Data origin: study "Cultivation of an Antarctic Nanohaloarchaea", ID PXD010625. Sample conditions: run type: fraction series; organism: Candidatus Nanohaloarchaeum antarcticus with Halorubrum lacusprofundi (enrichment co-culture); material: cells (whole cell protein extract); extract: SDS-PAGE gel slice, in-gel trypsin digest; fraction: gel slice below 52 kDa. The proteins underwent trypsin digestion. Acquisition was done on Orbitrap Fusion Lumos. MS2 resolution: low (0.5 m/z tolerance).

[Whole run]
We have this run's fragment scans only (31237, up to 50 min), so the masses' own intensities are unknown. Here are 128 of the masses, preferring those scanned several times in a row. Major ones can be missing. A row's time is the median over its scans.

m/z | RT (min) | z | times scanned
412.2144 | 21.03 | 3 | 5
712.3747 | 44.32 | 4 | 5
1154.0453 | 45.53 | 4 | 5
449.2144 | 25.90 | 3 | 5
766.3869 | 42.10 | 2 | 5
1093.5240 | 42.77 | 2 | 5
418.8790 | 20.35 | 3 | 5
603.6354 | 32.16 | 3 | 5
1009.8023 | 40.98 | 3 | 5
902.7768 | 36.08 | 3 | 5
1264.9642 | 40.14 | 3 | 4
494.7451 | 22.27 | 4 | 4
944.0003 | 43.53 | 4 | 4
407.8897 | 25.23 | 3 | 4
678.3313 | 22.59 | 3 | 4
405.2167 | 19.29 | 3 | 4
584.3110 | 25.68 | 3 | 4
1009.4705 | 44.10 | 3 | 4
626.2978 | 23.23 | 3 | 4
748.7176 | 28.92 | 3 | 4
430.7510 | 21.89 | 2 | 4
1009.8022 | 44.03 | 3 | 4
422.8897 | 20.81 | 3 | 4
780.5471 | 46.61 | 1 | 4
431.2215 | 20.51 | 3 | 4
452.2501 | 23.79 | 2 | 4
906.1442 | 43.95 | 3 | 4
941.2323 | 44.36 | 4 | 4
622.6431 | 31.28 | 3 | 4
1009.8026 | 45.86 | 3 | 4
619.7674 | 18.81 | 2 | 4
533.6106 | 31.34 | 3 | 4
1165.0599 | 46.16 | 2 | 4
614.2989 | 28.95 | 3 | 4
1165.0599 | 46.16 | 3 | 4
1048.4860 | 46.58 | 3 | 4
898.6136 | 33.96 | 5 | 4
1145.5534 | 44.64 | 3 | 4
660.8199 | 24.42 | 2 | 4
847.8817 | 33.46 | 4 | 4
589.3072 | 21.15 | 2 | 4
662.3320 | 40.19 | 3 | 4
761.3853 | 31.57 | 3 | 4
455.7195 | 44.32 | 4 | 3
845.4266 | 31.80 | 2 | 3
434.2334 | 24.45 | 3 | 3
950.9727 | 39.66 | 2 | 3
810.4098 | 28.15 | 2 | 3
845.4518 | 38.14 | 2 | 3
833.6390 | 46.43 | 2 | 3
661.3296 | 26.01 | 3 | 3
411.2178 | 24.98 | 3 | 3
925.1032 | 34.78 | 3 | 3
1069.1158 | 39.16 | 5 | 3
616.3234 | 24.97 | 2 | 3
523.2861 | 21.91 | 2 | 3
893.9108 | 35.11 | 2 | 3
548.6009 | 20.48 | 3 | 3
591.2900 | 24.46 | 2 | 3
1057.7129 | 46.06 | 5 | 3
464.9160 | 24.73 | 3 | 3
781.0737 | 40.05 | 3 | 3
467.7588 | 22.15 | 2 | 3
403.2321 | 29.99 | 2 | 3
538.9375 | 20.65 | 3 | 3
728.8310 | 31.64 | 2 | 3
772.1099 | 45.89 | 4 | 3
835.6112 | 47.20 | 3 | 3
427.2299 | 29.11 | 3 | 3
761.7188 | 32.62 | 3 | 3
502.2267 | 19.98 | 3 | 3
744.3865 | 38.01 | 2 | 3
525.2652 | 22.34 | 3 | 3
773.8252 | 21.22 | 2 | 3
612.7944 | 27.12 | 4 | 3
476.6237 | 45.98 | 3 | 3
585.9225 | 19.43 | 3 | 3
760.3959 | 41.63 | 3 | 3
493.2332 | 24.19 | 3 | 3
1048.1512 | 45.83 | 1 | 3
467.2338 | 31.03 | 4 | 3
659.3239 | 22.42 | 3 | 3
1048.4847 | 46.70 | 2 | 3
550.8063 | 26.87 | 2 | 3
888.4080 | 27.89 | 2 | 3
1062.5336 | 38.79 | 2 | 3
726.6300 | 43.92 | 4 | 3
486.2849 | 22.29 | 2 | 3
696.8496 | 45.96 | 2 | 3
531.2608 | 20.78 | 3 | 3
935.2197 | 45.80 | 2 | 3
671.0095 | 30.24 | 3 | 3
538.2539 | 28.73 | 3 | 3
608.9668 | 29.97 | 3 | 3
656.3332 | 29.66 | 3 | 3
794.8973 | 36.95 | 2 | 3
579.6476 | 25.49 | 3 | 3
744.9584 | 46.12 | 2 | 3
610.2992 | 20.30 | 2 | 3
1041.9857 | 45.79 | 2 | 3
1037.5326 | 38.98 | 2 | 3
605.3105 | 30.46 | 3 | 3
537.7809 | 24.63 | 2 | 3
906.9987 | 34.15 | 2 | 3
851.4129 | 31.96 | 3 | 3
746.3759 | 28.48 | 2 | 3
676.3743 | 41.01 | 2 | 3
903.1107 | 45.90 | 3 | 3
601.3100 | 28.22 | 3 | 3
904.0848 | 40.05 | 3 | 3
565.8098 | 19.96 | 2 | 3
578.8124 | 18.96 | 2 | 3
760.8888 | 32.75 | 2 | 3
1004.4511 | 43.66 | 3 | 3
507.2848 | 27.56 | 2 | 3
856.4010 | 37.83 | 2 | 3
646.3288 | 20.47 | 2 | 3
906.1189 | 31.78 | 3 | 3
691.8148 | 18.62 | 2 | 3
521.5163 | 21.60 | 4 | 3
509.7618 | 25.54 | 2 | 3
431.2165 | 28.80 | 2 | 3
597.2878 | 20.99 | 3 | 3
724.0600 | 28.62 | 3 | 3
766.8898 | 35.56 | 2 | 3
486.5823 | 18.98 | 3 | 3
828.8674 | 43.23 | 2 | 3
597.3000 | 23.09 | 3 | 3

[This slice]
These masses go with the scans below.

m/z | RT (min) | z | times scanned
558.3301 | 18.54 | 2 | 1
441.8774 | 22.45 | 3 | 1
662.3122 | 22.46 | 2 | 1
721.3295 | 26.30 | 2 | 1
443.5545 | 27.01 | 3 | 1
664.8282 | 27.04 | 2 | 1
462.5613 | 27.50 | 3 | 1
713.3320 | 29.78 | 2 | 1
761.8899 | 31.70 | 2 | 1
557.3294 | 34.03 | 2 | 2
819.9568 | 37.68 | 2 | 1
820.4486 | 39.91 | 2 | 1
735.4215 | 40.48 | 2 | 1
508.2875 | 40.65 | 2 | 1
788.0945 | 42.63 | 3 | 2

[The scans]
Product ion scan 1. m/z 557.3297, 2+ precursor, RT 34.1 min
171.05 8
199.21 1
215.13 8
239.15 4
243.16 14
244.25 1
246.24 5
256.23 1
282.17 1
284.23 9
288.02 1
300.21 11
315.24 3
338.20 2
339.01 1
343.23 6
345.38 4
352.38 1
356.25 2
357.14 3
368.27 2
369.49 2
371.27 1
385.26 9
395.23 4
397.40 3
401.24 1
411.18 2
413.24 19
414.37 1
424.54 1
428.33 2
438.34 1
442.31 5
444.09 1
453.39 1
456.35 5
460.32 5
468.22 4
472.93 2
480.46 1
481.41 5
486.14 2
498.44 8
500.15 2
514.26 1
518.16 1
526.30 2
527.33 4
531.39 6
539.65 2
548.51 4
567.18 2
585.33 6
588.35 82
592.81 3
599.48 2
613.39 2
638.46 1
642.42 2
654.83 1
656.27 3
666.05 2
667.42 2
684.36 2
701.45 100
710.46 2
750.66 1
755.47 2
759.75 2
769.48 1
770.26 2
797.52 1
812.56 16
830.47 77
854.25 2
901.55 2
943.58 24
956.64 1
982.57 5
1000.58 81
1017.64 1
Assigned peaks: 246.24 is y2+ +VK; 345.38 is y3+ +V; 460.32 is y4+ +D; 531.39 is y5+ +A; 588.35 is y6+ +G; 701.45 is y7+ +L; 830.47 is y8+ +E; 943.58 is y9+ +L; 1000.58 is y10+ +G; 171.05 is b2+ +LG; 284.23 is b3+ +L; 413.24 is b4+ +E; 442.31 is y4-H2O+; 812.56 is y8-H2O+; 982.57 is y10-H2O+; 395.23 is b4-H2O+; 385.26 is a4+; 498.44 is a5+; 548.51 is precursor-H2O++; 414.37 is b4+ M+1
Best candidate: LGLELGADVVK
How sure: 99%

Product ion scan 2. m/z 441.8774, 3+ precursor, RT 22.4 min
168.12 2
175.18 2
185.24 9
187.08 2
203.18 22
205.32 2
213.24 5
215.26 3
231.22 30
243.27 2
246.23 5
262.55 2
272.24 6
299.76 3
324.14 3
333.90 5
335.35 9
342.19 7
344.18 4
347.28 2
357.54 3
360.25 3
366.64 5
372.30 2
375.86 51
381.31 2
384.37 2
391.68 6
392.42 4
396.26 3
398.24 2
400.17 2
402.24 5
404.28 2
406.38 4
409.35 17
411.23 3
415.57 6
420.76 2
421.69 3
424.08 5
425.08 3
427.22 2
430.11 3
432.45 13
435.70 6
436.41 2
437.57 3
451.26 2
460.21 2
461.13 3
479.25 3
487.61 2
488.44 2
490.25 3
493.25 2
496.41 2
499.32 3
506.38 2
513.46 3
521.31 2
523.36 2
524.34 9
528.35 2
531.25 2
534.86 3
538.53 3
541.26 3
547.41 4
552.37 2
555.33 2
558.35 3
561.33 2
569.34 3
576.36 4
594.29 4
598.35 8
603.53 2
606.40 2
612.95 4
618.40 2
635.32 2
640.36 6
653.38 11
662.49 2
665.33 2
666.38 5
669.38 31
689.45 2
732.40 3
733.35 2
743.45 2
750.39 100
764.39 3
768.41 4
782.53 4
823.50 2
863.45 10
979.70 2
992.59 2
Assigned peaks: 175.18 is y1+ +R; 272.24 is y2+ +P; 409.35 is y3+ +H; 524.34 is y4+ +D; 653.38 is y5+ +E; 750.39 is y6+ +P; 375.86 is y6++; 863.45 is y7+ +I; 432.45 is y7++; 992.59 is y8+ +E; 231.22 is b2+ +TE; 203.18 is a2+
Best candidate: TETEIPEDHPR
How sure: 99%

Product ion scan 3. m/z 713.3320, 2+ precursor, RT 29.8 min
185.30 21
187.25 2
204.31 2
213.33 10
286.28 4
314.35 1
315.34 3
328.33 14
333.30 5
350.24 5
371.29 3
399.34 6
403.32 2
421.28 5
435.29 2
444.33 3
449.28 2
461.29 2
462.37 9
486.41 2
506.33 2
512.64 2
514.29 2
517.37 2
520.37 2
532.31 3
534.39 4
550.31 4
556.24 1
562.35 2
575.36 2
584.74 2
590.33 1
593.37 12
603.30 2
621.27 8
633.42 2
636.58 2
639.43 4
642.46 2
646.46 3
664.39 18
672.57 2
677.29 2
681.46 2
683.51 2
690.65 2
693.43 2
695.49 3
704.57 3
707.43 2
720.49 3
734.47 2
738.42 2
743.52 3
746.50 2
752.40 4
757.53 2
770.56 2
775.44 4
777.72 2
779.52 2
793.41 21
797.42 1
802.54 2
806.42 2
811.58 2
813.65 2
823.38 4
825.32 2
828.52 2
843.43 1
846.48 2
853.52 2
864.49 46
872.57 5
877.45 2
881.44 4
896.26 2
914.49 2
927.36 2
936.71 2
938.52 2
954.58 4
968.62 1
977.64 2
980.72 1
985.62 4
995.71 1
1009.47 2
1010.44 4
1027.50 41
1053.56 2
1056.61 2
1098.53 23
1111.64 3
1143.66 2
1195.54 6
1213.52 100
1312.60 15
Assigned peaks: 204.31 is y2+ +GK; 333.30 is y3+ +E; 462.37 is y4+ +E; 593.37 is y5+ +M; 664.39 is y6+ +A; 793.41 is y7+ +E; 864.49 is y8+ +A; 1027.50 is y9+ +Y; 1098.53 is y10+ +A; 1213.52 is y11+ +D; 1312.60 is y12+ +V; 213.33 is b2+ +IV; 328.33 is b3+ +D; 399.34 is b4+ +A; 315.34 is y3-H2O+; 444.33 is y4-H2O+; 646.46 is y6-H2O+; 775.44 is y7-H2O+; 846.48 is y8-H2O+; 1010.44 is y9-NH3+; 1195.54 is y11-H2O+; 185.30 is a2+; 371.29 is a4+; 534.39 is a5+; 704.57 is precursor-H2O++
Best candidate: IVDAYAEAMEEGK
How sure: 99%

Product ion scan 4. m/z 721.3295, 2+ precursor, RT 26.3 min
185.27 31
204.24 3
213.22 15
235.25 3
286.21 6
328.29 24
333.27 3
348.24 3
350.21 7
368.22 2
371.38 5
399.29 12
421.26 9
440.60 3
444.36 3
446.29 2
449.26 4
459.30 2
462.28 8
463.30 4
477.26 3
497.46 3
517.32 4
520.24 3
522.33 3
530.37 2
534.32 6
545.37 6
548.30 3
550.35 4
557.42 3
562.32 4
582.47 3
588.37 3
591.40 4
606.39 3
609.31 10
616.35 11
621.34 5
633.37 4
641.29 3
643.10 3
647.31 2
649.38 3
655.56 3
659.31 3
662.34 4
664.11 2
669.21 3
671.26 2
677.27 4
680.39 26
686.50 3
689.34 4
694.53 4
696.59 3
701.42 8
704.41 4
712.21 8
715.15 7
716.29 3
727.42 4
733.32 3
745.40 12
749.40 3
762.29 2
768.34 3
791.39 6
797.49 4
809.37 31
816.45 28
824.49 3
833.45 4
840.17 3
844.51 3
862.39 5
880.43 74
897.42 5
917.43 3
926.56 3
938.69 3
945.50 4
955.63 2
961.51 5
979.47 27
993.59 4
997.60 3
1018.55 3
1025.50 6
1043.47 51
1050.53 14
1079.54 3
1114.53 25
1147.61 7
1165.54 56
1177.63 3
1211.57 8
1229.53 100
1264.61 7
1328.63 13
Against scan 3, this peptide measures about 16.00 Da heavier. The peaks in common include scan 3's b2+, b3+, b4+, y2+, y3+ and y4+. Shifted by that mass: that scan's y5+ to 609.31, y6+ to 680.39, y7+ to 809.37, y8+ to 880.43, y9+ to 1043.47.
Assigned peaks: 204.24 is y2+ +GK; 333.27 is y3+ +E; 462.28 is y4+ +E; 609.31 is y5+ +M(ox); 680.39 is y6+ +A; 809.37 is y7+ +E; 880.43 is y8+ +A; 1043.47 is y9+ +Y; 1114.53 is y10+ +A; 1229.53 is y11+ +D; 1328.63 is y12+ +V; 213.22 is b2+ +IV; 328.29 is b3+ +D; 399.29 is b4+ +A; 562.32 is b5+ +Y; 633.37 is b6+ +A; 833.45 is b8+ +EA; 444.36 is y4-H2O+; 662.34 is y6-H2O+; 791.39 is y7-H2O+; 862.39 is y8-H2O+; 1025.50 is y9-H2O+; 1211.57 is y11-H2O+; 616.35 is b6-NH3+; 745.40 is b7-NH3+; 816.45 is b8-NH3+; 185.27 is a2+; 371.38 is a4+; 534.32 is a5+
Best candidate: IVDAYAEAM(ox)EEGK
How sure: 99%

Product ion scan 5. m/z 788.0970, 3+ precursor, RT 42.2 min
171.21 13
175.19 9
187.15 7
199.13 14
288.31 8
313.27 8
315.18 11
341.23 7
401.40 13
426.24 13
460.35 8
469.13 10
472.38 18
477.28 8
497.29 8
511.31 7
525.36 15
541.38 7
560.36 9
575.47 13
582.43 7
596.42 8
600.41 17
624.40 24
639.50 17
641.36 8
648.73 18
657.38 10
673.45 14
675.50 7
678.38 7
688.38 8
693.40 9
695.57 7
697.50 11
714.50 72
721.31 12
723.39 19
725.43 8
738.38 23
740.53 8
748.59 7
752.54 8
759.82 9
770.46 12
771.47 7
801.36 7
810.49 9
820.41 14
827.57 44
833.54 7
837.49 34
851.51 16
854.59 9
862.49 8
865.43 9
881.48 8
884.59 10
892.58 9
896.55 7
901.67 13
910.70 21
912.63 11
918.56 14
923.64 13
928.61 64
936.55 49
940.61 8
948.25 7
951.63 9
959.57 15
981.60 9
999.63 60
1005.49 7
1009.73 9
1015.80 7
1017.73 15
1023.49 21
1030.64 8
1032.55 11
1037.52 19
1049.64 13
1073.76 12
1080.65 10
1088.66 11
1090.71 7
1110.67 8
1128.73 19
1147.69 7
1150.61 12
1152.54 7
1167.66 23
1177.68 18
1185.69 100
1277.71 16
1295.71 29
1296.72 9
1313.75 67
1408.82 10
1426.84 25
Assigned peaks: 175.19 is y1+ +R; 288.31 is y2+ +I; 401.40 is y3+ +L; 472.38 is y4+ +A; 600.41 is y5+ +Q; 714.50 is y6+ +N; 827.57 is y7+ +L; 928.61 is y8+ +T; 999.63 is y9+ +A; 1128.73 is y10+ +E; 1185.69 is y11+ +G; 1313.75 is y12+ +Q; 657.38 is y12++; 1426.84 is y13+ +I; 199.13 is b2+ +VV; 477.28 is b4+ +YD; 624.40 is b5+ +F; 723.39 is b6+ +V; 837.49 is b7+ +N; 936.55 is b8+ +V; 1049.64 is b9+ +I; 1177.68 is b10+ +Q; 582.43 is y5-H2O+; 697.50 is y6-NH3+; 810.49 is y7-NH3+; 1110.67 is y10-H2O+; 1167.66 is y11-H2O+; 1295.71 is y12-H2O+; 1408.82 is y13-H2O+; 1073.76 is y19-H2O++; 918.56 is b8-H2O+; 1032.55 is b9-NH3+; 673.45 is b12-H2O++; 171.21 is a2+; 596.42 is a5+; 820.41 is b7-NH3+ or y15++; 981.60 is b18++ or y9-H2O+; 1296.72 is y12-H2O+ M+1
Best candidate: VVYDFVNVIQGEATLNQALIR
How sure: 99%

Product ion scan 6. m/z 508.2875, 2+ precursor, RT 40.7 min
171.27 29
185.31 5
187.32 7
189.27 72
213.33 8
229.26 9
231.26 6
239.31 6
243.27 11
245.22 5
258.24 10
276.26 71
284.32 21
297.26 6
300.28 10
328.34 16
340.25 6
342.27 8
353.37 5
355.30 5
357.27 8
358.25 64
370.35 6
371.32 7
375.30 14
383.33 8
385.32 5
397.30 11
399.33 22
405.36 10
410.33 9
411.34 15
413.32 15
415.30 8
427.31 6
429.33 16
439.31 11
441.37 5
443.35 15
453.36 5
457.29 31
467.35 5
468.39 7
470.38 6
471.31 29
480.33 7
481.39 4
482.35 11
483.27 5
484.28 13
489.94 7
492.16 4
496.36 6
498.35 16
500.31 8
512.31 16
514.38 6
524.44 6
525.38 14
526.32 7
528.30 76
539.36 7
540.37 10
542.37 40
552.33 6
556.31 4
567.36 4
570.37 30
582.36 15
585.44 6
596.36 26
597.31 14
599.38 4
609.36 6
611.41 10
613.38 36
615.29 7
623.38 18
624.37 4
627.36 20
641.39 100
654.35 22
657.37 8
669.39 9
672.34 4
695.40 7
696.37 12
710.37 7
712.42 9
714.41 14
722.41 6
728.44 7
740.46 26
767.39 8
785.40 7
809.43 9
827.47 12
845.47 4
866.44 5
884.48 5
Assigned peaks: 189.27 is y2+ +GI; 276.26 is y3+ +S; 375.30 is y4+ +V; 845.47 is y8+; 171.27 is b2+ +AV; 284.32 is b3+ +L; 413.32 is b4+ +E; 528.30 is b5+ +D; 641.39 is b6+ +L; 740.46 is b7+ +V; 827.47 is b8+ +S; 884.48 is b9+ +G; 258.24 is y3-H2O+; 357.27 is y4-H2O+; 470.38 is y5-H2O+; 585.44 is y6-H2O+; 714.41 is y7-H2O+; 623.38 is b6-H2O+; 722.41 is b7-H2O+; 809.43 is b8-H2O+; 385.32 is a4+; 624.37 is b6-H2O+ M+1
Best candidate: AVLEDLVSGI
How sure: 99%

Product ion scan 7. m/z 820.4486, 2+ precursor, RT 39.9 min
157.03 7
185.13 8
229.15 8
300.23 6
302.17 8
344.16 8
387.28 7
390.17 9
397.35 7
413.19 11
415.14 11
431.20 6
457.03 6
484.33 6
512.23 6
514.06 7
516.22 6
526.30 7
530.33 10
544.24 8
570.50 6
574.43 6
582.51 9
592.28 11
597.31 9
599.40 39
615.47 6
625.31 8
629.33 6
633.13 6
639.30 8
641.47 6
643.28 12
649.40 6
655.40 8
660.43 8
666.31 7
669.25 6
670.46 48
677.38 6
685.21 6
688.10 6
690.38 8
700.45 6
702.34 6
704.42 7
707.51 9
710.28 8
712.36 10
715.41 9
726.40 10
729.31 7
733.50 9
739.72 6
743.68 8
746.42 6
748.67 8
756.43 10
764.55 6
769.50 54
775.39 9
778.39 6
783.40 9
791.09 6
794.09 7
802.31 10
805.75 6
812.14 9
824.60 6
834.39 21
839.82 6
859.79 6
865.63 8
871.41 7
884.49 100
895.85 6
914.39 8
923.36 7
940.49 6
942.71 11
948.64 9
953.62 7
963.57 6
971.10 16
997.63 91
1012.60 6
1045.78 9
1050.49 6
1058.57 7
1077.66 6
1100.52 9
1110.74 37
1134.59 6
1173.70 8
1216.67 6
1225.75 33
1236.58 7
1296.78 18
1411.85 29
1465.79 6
Assigned peaks: 599.40 is y5+; 670.46 is y6+ +A; 769.50 is y7+ +V; 884.49 is y8+ +D; 997.63 is y9+ +L; 1110.74 is y10+ +L; 1225.75 is y11+ +D; 1296.78 is y12+ +A; 1411.85 is y13+ +D; 229.15 is b2+ +VE; 344.16 is b3+ +D; 415.14 is b4+ +A; 530.33 is b5+ +D; 643.28 is b6+ +L; 756.43 is b7+ +L; 871.41 is b8+ +D; 1465.79 is b14+; 157.03 is y1-H2O+; 484.33 is y4-H2O+; 512.23 is b5-H2O+; 625.31 is b6-H2O+; 387.28 is a4+
Best candidate: VEDADLLDVAPTLLR
How sure: 99%

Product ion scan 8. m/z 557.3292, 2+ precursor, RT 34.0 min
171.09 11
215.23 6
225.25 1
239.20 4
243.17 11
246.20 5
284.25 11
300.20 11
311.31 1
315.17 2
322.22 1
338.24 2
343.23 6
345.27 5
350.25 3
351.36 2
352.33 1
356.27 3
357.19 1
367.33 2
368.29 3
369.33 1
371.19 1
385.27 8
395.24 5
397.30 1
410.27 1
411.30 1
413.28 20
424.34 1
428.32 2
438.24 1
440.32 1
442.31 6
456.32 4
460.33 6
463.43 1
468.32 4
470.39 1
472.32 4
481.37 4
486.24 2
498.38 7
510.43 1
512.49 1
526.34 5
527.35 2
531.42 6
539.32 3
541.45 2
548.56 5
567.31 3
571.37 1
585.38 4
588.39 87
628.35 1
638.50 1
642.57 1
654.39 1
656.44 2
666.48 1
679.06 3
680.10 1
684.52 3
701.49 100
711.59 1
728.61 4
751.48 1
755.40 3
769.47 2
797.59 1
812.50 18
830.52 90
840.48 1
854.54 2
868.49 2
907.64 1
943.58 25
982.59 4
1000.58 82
Same precursor as scan 1 and at about the same time. The peaks in common include that scan's y3+, y4+, y5+, y6+, y7+, y8+, y9+ and y10+.
Assigned peaks: 246.20 is y2+ +VK; 345.27 is y3+ +V; 460.33 is y4+ +D; 531.42 is y5+ +A; 588.39 is y6+ +G; 701.49 is y7+ +L; 830.52 is y8+ +E; 943.58 is y9+ +L; 472.32 is y9++; 1000.58 is y10+ +G; 171.09 is b2+ +LG; 284.25 is b3+ +L; 413.28 is b4+ +E; 526.34 is b5+ +L; 769.47 is b8+ +GAD; 442.31 is y4-H2O+; 684.52 is y7-NH3+; 812.50 is y8-H2O+; 982.59 is y10-H2O+; 395.24 is b4-H2O+; 385.27 is a4+; 498.38 is a5+; 548.56 is precursor-H2O++; 527.35 is b5+ M+1
Best candidate: LGLELGADVVK
How sure: 99%

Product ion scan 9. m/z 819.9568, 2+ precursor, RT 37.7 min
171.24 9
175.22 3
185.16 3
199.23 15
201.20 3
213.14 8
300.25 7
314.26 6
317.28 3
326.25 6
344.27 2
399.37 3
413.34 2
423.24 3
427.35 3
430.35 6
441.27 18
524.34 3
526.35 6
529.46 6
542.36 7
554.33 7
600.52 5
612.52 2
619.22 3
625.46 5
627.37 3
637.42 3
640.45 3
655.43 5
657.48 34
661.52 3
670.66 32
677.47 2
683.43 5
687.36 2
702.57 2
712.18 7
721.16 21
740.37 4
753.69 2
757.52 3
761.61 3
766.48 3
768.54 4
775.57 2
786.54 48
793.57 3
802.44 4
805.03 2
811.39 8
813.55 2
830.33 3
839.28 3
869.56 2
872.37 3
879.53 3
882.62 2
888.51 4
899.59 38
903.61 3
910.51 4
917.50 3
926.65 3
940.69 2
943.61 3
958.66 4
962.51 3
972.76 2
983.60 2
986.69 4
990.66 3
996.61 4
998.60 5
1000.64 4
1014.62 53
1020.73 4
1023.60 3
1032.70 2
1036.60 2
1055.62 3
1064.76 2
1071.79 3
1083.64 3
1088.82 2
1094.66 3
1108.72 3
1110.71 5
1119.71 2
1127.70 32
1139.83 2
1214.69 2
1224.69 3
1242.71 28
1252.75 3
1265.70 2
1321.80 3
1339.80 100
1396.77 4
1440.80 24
Assigned peaks: 175.22 is y1+ +R; 317.28 is y3+ +AA; 430.35 is y4+ +L; 529.46 is y5+ +V; 600.52 is y6+ +A; 657.48 is y7+ +G; 786.54 is y8+ +E; 899.59 is y9+ +I; 1014.62 is y10+ +D; 1127.70 is y11+ +L; 1242.71 is y12+ +D; 1339.80 is y13+ +P; 670.66 is y13++; 1440.80 is y14+ +T; 721.16 is y14++; 199.23 is b2+ +VV; 625.46 is b6+; 740.37 is b7+ +D; 413.34 is y4-NH3+; 640.45 is y7-NH3+; 768.54 is y8-H2O+; 882.62 is y9-NH3+; 441.27 is y9-H2O++; 996.61 is y10-H2O+; 1224.69 is y12-H2O+; 1321.80 is y13-H2O+; 171.24 is a2+
Best candidate: VVTPDLDIEGAVLAAR
How sure: 99%

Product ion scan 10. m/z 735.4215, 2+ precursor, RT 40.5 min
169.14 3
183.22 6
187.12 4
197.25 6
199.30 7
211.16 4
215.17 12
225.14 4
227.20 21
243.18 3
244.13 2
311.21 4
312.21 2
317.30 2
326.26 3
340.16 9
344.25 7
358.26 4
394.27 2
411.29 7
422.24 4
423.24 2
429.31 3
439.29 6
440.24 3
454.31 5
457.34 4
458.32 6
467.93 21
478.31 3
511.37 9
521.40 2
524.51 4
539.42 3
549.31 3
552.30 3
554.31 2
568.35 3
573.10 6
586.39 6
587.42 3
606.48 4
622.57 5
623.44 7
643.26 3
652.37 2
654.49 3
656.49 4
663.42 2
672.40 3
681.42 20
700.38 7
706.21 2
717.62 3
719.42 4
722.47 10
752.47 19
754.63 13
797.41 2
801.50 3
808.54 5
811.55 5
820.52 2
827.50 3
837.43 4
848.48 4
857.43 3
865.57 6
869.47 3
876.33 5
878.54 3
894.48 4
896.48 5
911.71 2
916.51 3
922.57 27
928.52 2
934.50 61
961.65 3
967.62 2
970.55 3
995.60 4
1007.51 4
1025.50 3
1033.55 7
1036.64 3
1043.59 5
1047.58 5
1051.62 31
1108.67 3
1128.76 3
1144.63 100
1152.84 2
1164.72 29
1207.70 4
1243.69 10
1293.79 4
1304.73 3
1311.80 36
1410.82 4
Assigned peaks: 552.30 is y4+; 623.44 is y5+ +A; 722.47 is y6+ +V; 837.43 is y7+ +D; 934.50 is y8+ +P; 467.93 is y8++; 1144.63 is y10+ +PL; 1243.69 is y11+ +V; 227.20 is b2+ +IL; 326.26 is b3+ +V; 916.51 is y8-H2O+; 199.30 is a2+
Best candidate: ILVPLPDVAEFTR
How sure: 99%

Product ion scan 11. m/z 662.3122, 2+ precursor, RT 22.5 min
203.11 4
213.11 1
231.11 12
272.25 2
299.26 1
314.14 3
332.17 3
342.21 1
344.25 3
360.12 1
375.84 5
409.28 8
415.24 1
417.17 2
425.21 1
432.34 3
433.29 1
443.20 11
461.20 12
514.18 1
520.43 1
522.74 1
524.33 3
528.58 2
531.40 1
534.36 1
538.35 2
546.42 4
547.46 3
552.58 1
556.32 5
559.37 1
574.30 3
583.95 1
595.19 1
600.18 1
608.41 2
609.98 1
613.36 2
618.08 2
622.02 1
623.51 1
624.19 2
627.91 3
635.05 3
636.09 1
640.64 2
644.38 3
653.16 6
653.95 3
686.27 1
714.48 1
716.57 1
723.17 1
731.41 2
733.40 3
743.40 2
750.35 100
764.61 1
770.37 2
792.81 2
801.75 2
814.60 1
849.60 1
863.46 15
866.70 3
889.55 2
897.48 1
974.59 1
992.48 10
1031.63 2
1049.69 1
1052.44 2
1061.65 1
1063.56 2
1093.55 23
The same neutral mass as scan 2, in a different charge state and at about the same time. The peaks in common include that scan's y2+, y3+, y4+, y6+, y6++, y7+, y7++ and y8+.
Assigned peaks: 272.25 is y2+ +PR; 409.28 is y3+ +H; 524.33 is y4+ +D; 750.35 is y6+ +PE; 375.84 is y6++; 863.46 is y7+ +I; 432.34 is y7++; 992.48 is y8+ +E; 1093.55 is y9+ +T; 231.11 is b2+ +TE; 332.17 is b3+ +T; 461.20 is b4+ +E; 574.30 is b5+ +I; 733.40 is y6-NH3+; 314.14 is b3-H2O+; 443.20 is b4-H2O+; 556.32 is b5-H2O+; 203.11 is a2+
Best candidate: TETEIPEDHPR
How sure: 99%

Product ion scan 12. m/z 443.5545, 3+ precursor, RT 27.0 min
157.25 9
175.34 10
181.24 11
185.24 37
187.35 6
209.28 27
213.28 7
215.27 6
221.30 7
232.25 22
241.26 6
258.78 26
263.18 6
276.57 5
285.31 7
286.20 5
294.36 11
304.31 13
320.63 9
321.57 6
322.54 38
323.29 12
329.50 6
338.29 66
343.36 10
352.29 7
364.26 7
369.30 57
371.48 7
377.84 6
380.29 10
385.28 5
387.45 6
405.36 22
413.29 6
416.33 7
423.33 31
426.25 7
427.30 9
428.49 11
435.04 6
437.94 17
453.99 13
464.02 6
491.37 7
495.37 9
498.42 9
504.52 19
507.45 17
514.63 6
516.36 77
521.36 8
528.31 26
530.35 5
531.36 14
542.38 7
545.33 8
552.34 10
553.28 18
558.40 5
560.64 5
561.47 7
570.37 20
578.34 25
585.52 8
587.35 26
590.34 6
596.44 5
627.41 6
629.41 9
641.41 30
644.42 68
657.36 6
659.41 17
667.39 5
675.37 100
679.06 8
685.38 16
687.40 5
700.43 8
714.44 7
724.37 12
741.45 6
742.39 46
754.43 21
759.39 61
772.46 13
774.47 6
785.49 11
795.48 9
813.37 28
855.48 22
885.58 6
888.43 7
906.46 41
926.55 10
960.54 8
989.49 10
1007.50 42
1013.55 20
Assigned peaks: 232.25 is y2+ +GR; 369.30 is y3+ +H; 185.24 is y3++; 516.36 is y4+ +F; 258.78 is y4++; 587.35 is y5+ +A; 644.42 is y6+ +G; 322.54 is y6++; 759.39 is y7+ +D; 380.29 is y7++; 906.46 is y8+ +F; 453.99 is y8++; 1007.50 is y9+ +T; 504.52 is y9++; 596.44 is y11++ +AI; 209.28 is b2+ +HA; 423.33 is b4+ +IT; 570.37 is b5+ +F; 685.38 is b6+ +D; 343.36 is b6++; 742.39 is b7+ +G; 813.37 is b8+ +A; 960.54 is b9+ +F; 352.29 is y3-NH3+; 627.41 is y6-NH3+; 741.45 is y7-H2O+; 989.49 is y9-H2O+; 304.31 is b3-H2O+; 405.36 is b4-H2O+; 667.39 is b6-H2O+; 724.37 is b7-H2O+; 795.48 is b8-H2O+; 181.24 is a2+; 294.36 is y5++ or a3+; 437.94 is precursor-H2O+++
Best candidate: HAITFDGAFHGR
How sure: 99%

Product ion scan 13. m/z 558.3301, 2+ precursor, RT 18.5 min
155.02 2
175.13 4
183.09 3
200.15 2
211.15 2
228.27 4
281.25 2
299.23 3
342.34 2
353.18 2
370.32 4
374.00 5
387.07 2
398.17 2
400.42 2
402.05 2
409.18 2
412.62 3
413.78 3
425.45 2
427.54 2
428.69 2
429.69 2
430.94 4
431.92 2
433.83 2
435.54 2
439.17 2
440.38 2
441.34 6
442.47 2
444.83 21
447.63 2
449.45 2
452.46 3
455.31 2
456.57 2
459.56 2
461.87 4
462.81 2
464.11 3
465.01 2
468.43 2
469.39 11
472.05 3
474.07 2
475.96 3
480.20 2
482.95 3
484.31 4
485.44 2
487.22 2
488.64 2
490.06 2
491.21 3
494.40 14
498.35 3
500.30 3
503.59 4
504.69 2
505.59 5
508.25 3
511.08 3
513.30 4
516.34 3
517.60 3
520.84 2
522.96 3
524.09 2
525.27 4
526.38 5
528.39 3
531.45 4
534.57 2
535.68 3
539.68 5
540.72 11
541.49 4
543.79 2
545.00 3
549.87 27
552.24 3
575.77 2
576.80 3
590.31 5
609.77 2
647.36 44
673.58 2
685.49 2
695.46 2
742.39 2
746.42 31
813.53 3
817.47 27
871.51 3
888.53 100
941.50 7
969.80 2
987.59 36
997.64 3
Assigned peaks: 175.13 is y1+ +R; 590.31 is y5+; 647.36 is y6+ +G; 746.42 is y7+ +V; 817.47 is y8+ +A; 888.53 is y9+ +A; 444.83 is y9++; 987.59 is y10+ +V; 494.40 is y10++; 228.27 is b2+ +KV; 299.23 is b3+ +A; 370.32 is b4+ +A; 469.39 is b5+ +V; 526.38 is b6+ +G; 742.39 is b8+ +SE; 813.53 is b9+ +A; 941.50 is b10+ +K; 871.51 is y9-NH3+; 508.25 is b6-H2O+; 342.34 is a4+; 441.34 is a5+; 498.35 is a6+
Best candidate: KVAAVGSEAKR
How sure: 99%

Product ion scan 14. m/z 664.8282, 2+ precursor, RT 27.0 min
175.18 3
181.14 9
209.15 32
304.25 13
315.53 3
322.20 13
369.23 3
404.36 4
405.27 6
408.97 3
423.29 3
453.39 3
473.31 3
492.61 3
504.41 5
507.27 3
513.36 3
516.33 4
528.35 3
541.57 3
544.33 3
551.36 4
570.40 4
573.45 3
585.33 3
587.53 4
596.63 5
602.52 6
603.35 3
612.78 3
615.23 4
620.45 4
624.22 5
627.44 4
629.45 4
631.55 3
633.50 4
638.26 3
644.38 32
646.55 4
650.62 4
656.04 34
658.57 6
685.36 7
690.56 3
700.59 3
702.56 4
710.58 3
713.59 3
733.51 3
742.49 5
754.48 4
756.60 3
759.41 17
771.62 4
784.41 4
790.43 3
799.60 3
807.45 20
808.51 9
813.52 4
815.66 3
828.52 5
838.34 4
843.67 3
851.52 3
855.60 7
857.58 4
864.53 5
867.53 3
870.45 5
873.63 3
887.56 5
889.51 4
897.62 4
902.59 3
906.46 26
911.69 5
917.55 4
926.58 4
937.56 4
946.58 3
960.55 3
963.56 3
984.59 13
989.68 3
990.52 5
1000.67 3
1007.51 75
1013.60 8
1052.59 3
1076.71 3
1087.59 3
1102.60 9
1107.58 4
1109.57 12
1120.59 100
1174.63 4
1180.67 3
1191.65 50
Same neutral mass as scan 12, at another charge and at about the same time. Shared peaks include scan 12's b8+, b9+, y3+, y4+, y6+, y7+, y8+ and y9+.
Assigned peaks: 175.18 is y1+ +R; 369.23 is y3+ +HG; 516.33 is y4+ +F; 644.38 is y6+ +GA; 759.41 is y7+ +D; 906.46 is y8+ +F; 1007.51 is y9+ +T; 1120.59 is y10+ +I; 1191.65 is y11+ +A; 209.15 is b2+ +HA; 322.20 is b3+ +I; 423.29 is b4+ +T; 685.36 is b6+ +FD; 742.49 is b7+ +G; 813.52 is b8+ +A; 960.55 is b9+ +F; 990.52 is y9-NH3+; 1102.60 is y10-H2O+; 1174.63 is y11-NH3+; 304.25 is b3-H2O+; 405.27 is b4-H2O+; 181.14 is a2+; 656.04 is precursor-H2O++
Best candidate: HAITFDGAFHGR
How sure: 99%

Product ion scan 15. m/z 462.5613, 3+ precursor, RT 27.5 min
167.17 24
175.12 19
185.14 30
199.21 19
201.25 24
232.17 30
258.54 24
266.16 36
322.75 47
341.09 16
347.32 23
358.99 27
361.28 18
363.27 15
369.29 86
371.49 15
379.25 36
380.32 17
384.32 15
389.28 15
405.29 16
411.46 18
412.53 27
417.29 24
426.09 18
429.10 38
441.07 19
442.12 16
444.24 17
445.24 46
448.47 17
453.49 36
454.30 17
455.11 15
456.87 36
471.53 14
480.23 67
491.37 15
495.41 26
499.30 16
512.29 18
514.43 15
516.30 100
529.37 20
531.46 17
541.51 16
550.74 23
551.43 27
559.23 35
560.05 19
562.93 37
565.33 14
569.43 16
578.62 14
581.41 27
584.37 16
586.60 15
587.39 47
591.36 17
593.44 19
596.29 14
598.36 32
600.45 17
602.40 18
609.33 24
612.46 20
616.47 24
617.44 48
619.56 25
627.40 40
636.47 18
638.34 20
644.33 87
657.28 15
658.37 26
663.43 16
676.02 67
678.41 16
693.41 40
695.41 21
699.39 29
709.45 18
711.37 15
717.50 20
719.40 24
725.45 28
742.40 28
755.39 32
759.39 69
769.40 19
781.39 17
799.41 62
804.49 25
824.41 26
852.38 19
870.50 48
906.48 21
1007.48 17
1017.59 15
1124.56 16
Compared with scan 14, this peptide measures about 57.02 Da heavier. Shared peaks include that scan's y1+, y3+, y4+, y6+, y7+, y8+ and y9+. Moved by the same mass: that scan's b2+ to 266.16, b3+ to 379.25, b4+ to 480.23, b6+ to 742.40, b7+ to 799.41.
Assigned peaks: 175.12 is y1+ +R; 232.17 is y2+ +G; 369.29 is y3+ +H; 185.14 is y3++; 516.30 is y4+ +F; 587.39 is y5+ +A; 644.33 is y6+ +G; 322.75 is y6++; 759.39 is y7+ +D; 906.48 is y8+ +F; 1007.48 is y9+ +T; 596.29 is y11++ +AI; 266.16 is b2+ +H(cam)A; 379.25 is b3+ +I; 480.23 is b4+ +T; 627.40 is b5+ +F; 742.40 is b6+ +D; 799.41 is b7+ +G; 870.50 is b8+ +A; 1017.59 is b9+ +F; 499.30 is y4-NH3+; 361.28 is b3-H2O+; 609.33 is b5-H2O+; 781.39 is b7-H2O+; 167.17 is a1+; 456.87 is precursor-H2O+++
Best candidate: H(cam)AITFDGAFHGR
How sure: 65%
Lower-ranked matches: (cam)-HAITFDGAFHGR - 25%
The site of the modification is ambiguous.

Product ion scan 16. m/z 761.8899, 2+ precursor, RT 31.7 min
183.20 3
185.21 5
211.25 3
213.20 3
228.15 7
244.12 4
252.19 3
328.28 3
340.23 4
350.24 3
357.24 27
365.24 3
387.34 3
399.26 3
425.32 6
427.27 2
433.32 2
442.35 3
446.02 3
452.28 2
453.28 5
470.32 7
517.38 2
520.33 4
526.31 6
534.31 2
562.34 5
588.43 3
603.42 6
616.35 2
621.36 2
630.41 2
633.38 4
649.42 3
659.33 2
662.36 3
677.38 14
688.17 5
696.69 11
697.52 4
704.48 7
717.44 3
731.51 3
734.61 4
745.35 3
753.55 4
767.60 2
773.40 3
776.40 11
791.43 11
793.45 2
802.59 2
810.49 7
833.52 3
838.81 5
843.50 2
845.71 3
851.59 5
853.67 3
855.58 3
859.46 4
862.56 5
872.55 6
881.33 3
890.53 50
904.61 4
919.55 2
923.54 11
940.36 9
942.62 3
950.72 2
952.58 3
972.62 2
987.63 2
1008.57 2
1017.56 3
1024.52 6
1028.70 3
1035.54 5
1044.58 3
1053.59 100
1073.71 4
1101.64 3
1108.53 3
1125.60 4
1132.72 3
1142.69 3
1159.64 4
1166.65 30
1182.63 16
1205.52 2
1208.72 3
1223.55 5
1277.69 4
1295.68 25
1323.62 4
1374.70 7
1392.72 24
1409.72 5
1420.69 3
Assigned peaks: 387.34 is y3+ +VLR; 603.42 is y5+ +SE; 704.48 is y6+ +T; 890.53 is y8+ +EG; 1053.59 is y9+ +Y; 1166.65 is y10+ +I; 1295.68 is y11+ +E; 1409.72 is y12+ +N; 228.15 is b2+ +LN; 357.24 is b3+ +E; 470.32 is b4+ +I; 633.38 is b5+ +Y; 872.55 is y8-H2O+; 1035.54 is y9-H2O+; 1277.69 is y11-H2O+; 1392.72 is y12-NH3+; 696.69 is y12-H2O++; 211.25 is b2-NH3+; 340.23 is b3-NH3+; 452.28 is b4-H2O+; 453.28 is b4-NH3+; 616.35 is b5-NH3+; 745.35 is b6-NH3+; 442.35 is a4+; 791.43 is a7+; 1108.53 is a10+
Best candidate: LNEIYEGTSEVLR
How sure: 99%

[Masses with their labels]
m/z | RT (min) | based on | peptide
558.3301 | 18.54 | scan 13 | KVAAVGSEAKR
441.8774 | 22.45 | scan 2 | TETEIPEDHPR
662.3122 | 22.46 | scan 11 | TETEIPEDHPR
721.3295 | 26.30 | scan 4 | IVDAYAEAM(ox)EEGK
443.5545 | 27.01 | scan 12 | HAITFDGAFHGR
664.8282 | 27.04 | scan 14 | HAITFDGAFHGR
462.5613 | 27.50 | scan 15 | H(cam)AITFDGAFHGR (site uncertain)
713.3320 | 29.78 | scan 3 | IVDAYAEAMEEGK
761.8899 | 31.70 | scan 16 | LNEIYEGTSEVLR
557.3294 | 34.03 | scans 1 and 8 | LGLELGADVVK
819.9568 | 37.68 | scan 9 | VVTPDLDIEGAVLAAR
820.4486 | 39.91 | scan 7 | VEDADLLDVAPTLLR
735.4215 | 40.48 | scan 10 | ILVPLPDVAEFTR
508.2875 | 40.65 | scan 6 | AVLEDLVSGI
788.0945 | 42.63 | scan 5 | VVYDFVNVIQGEATLNQALIR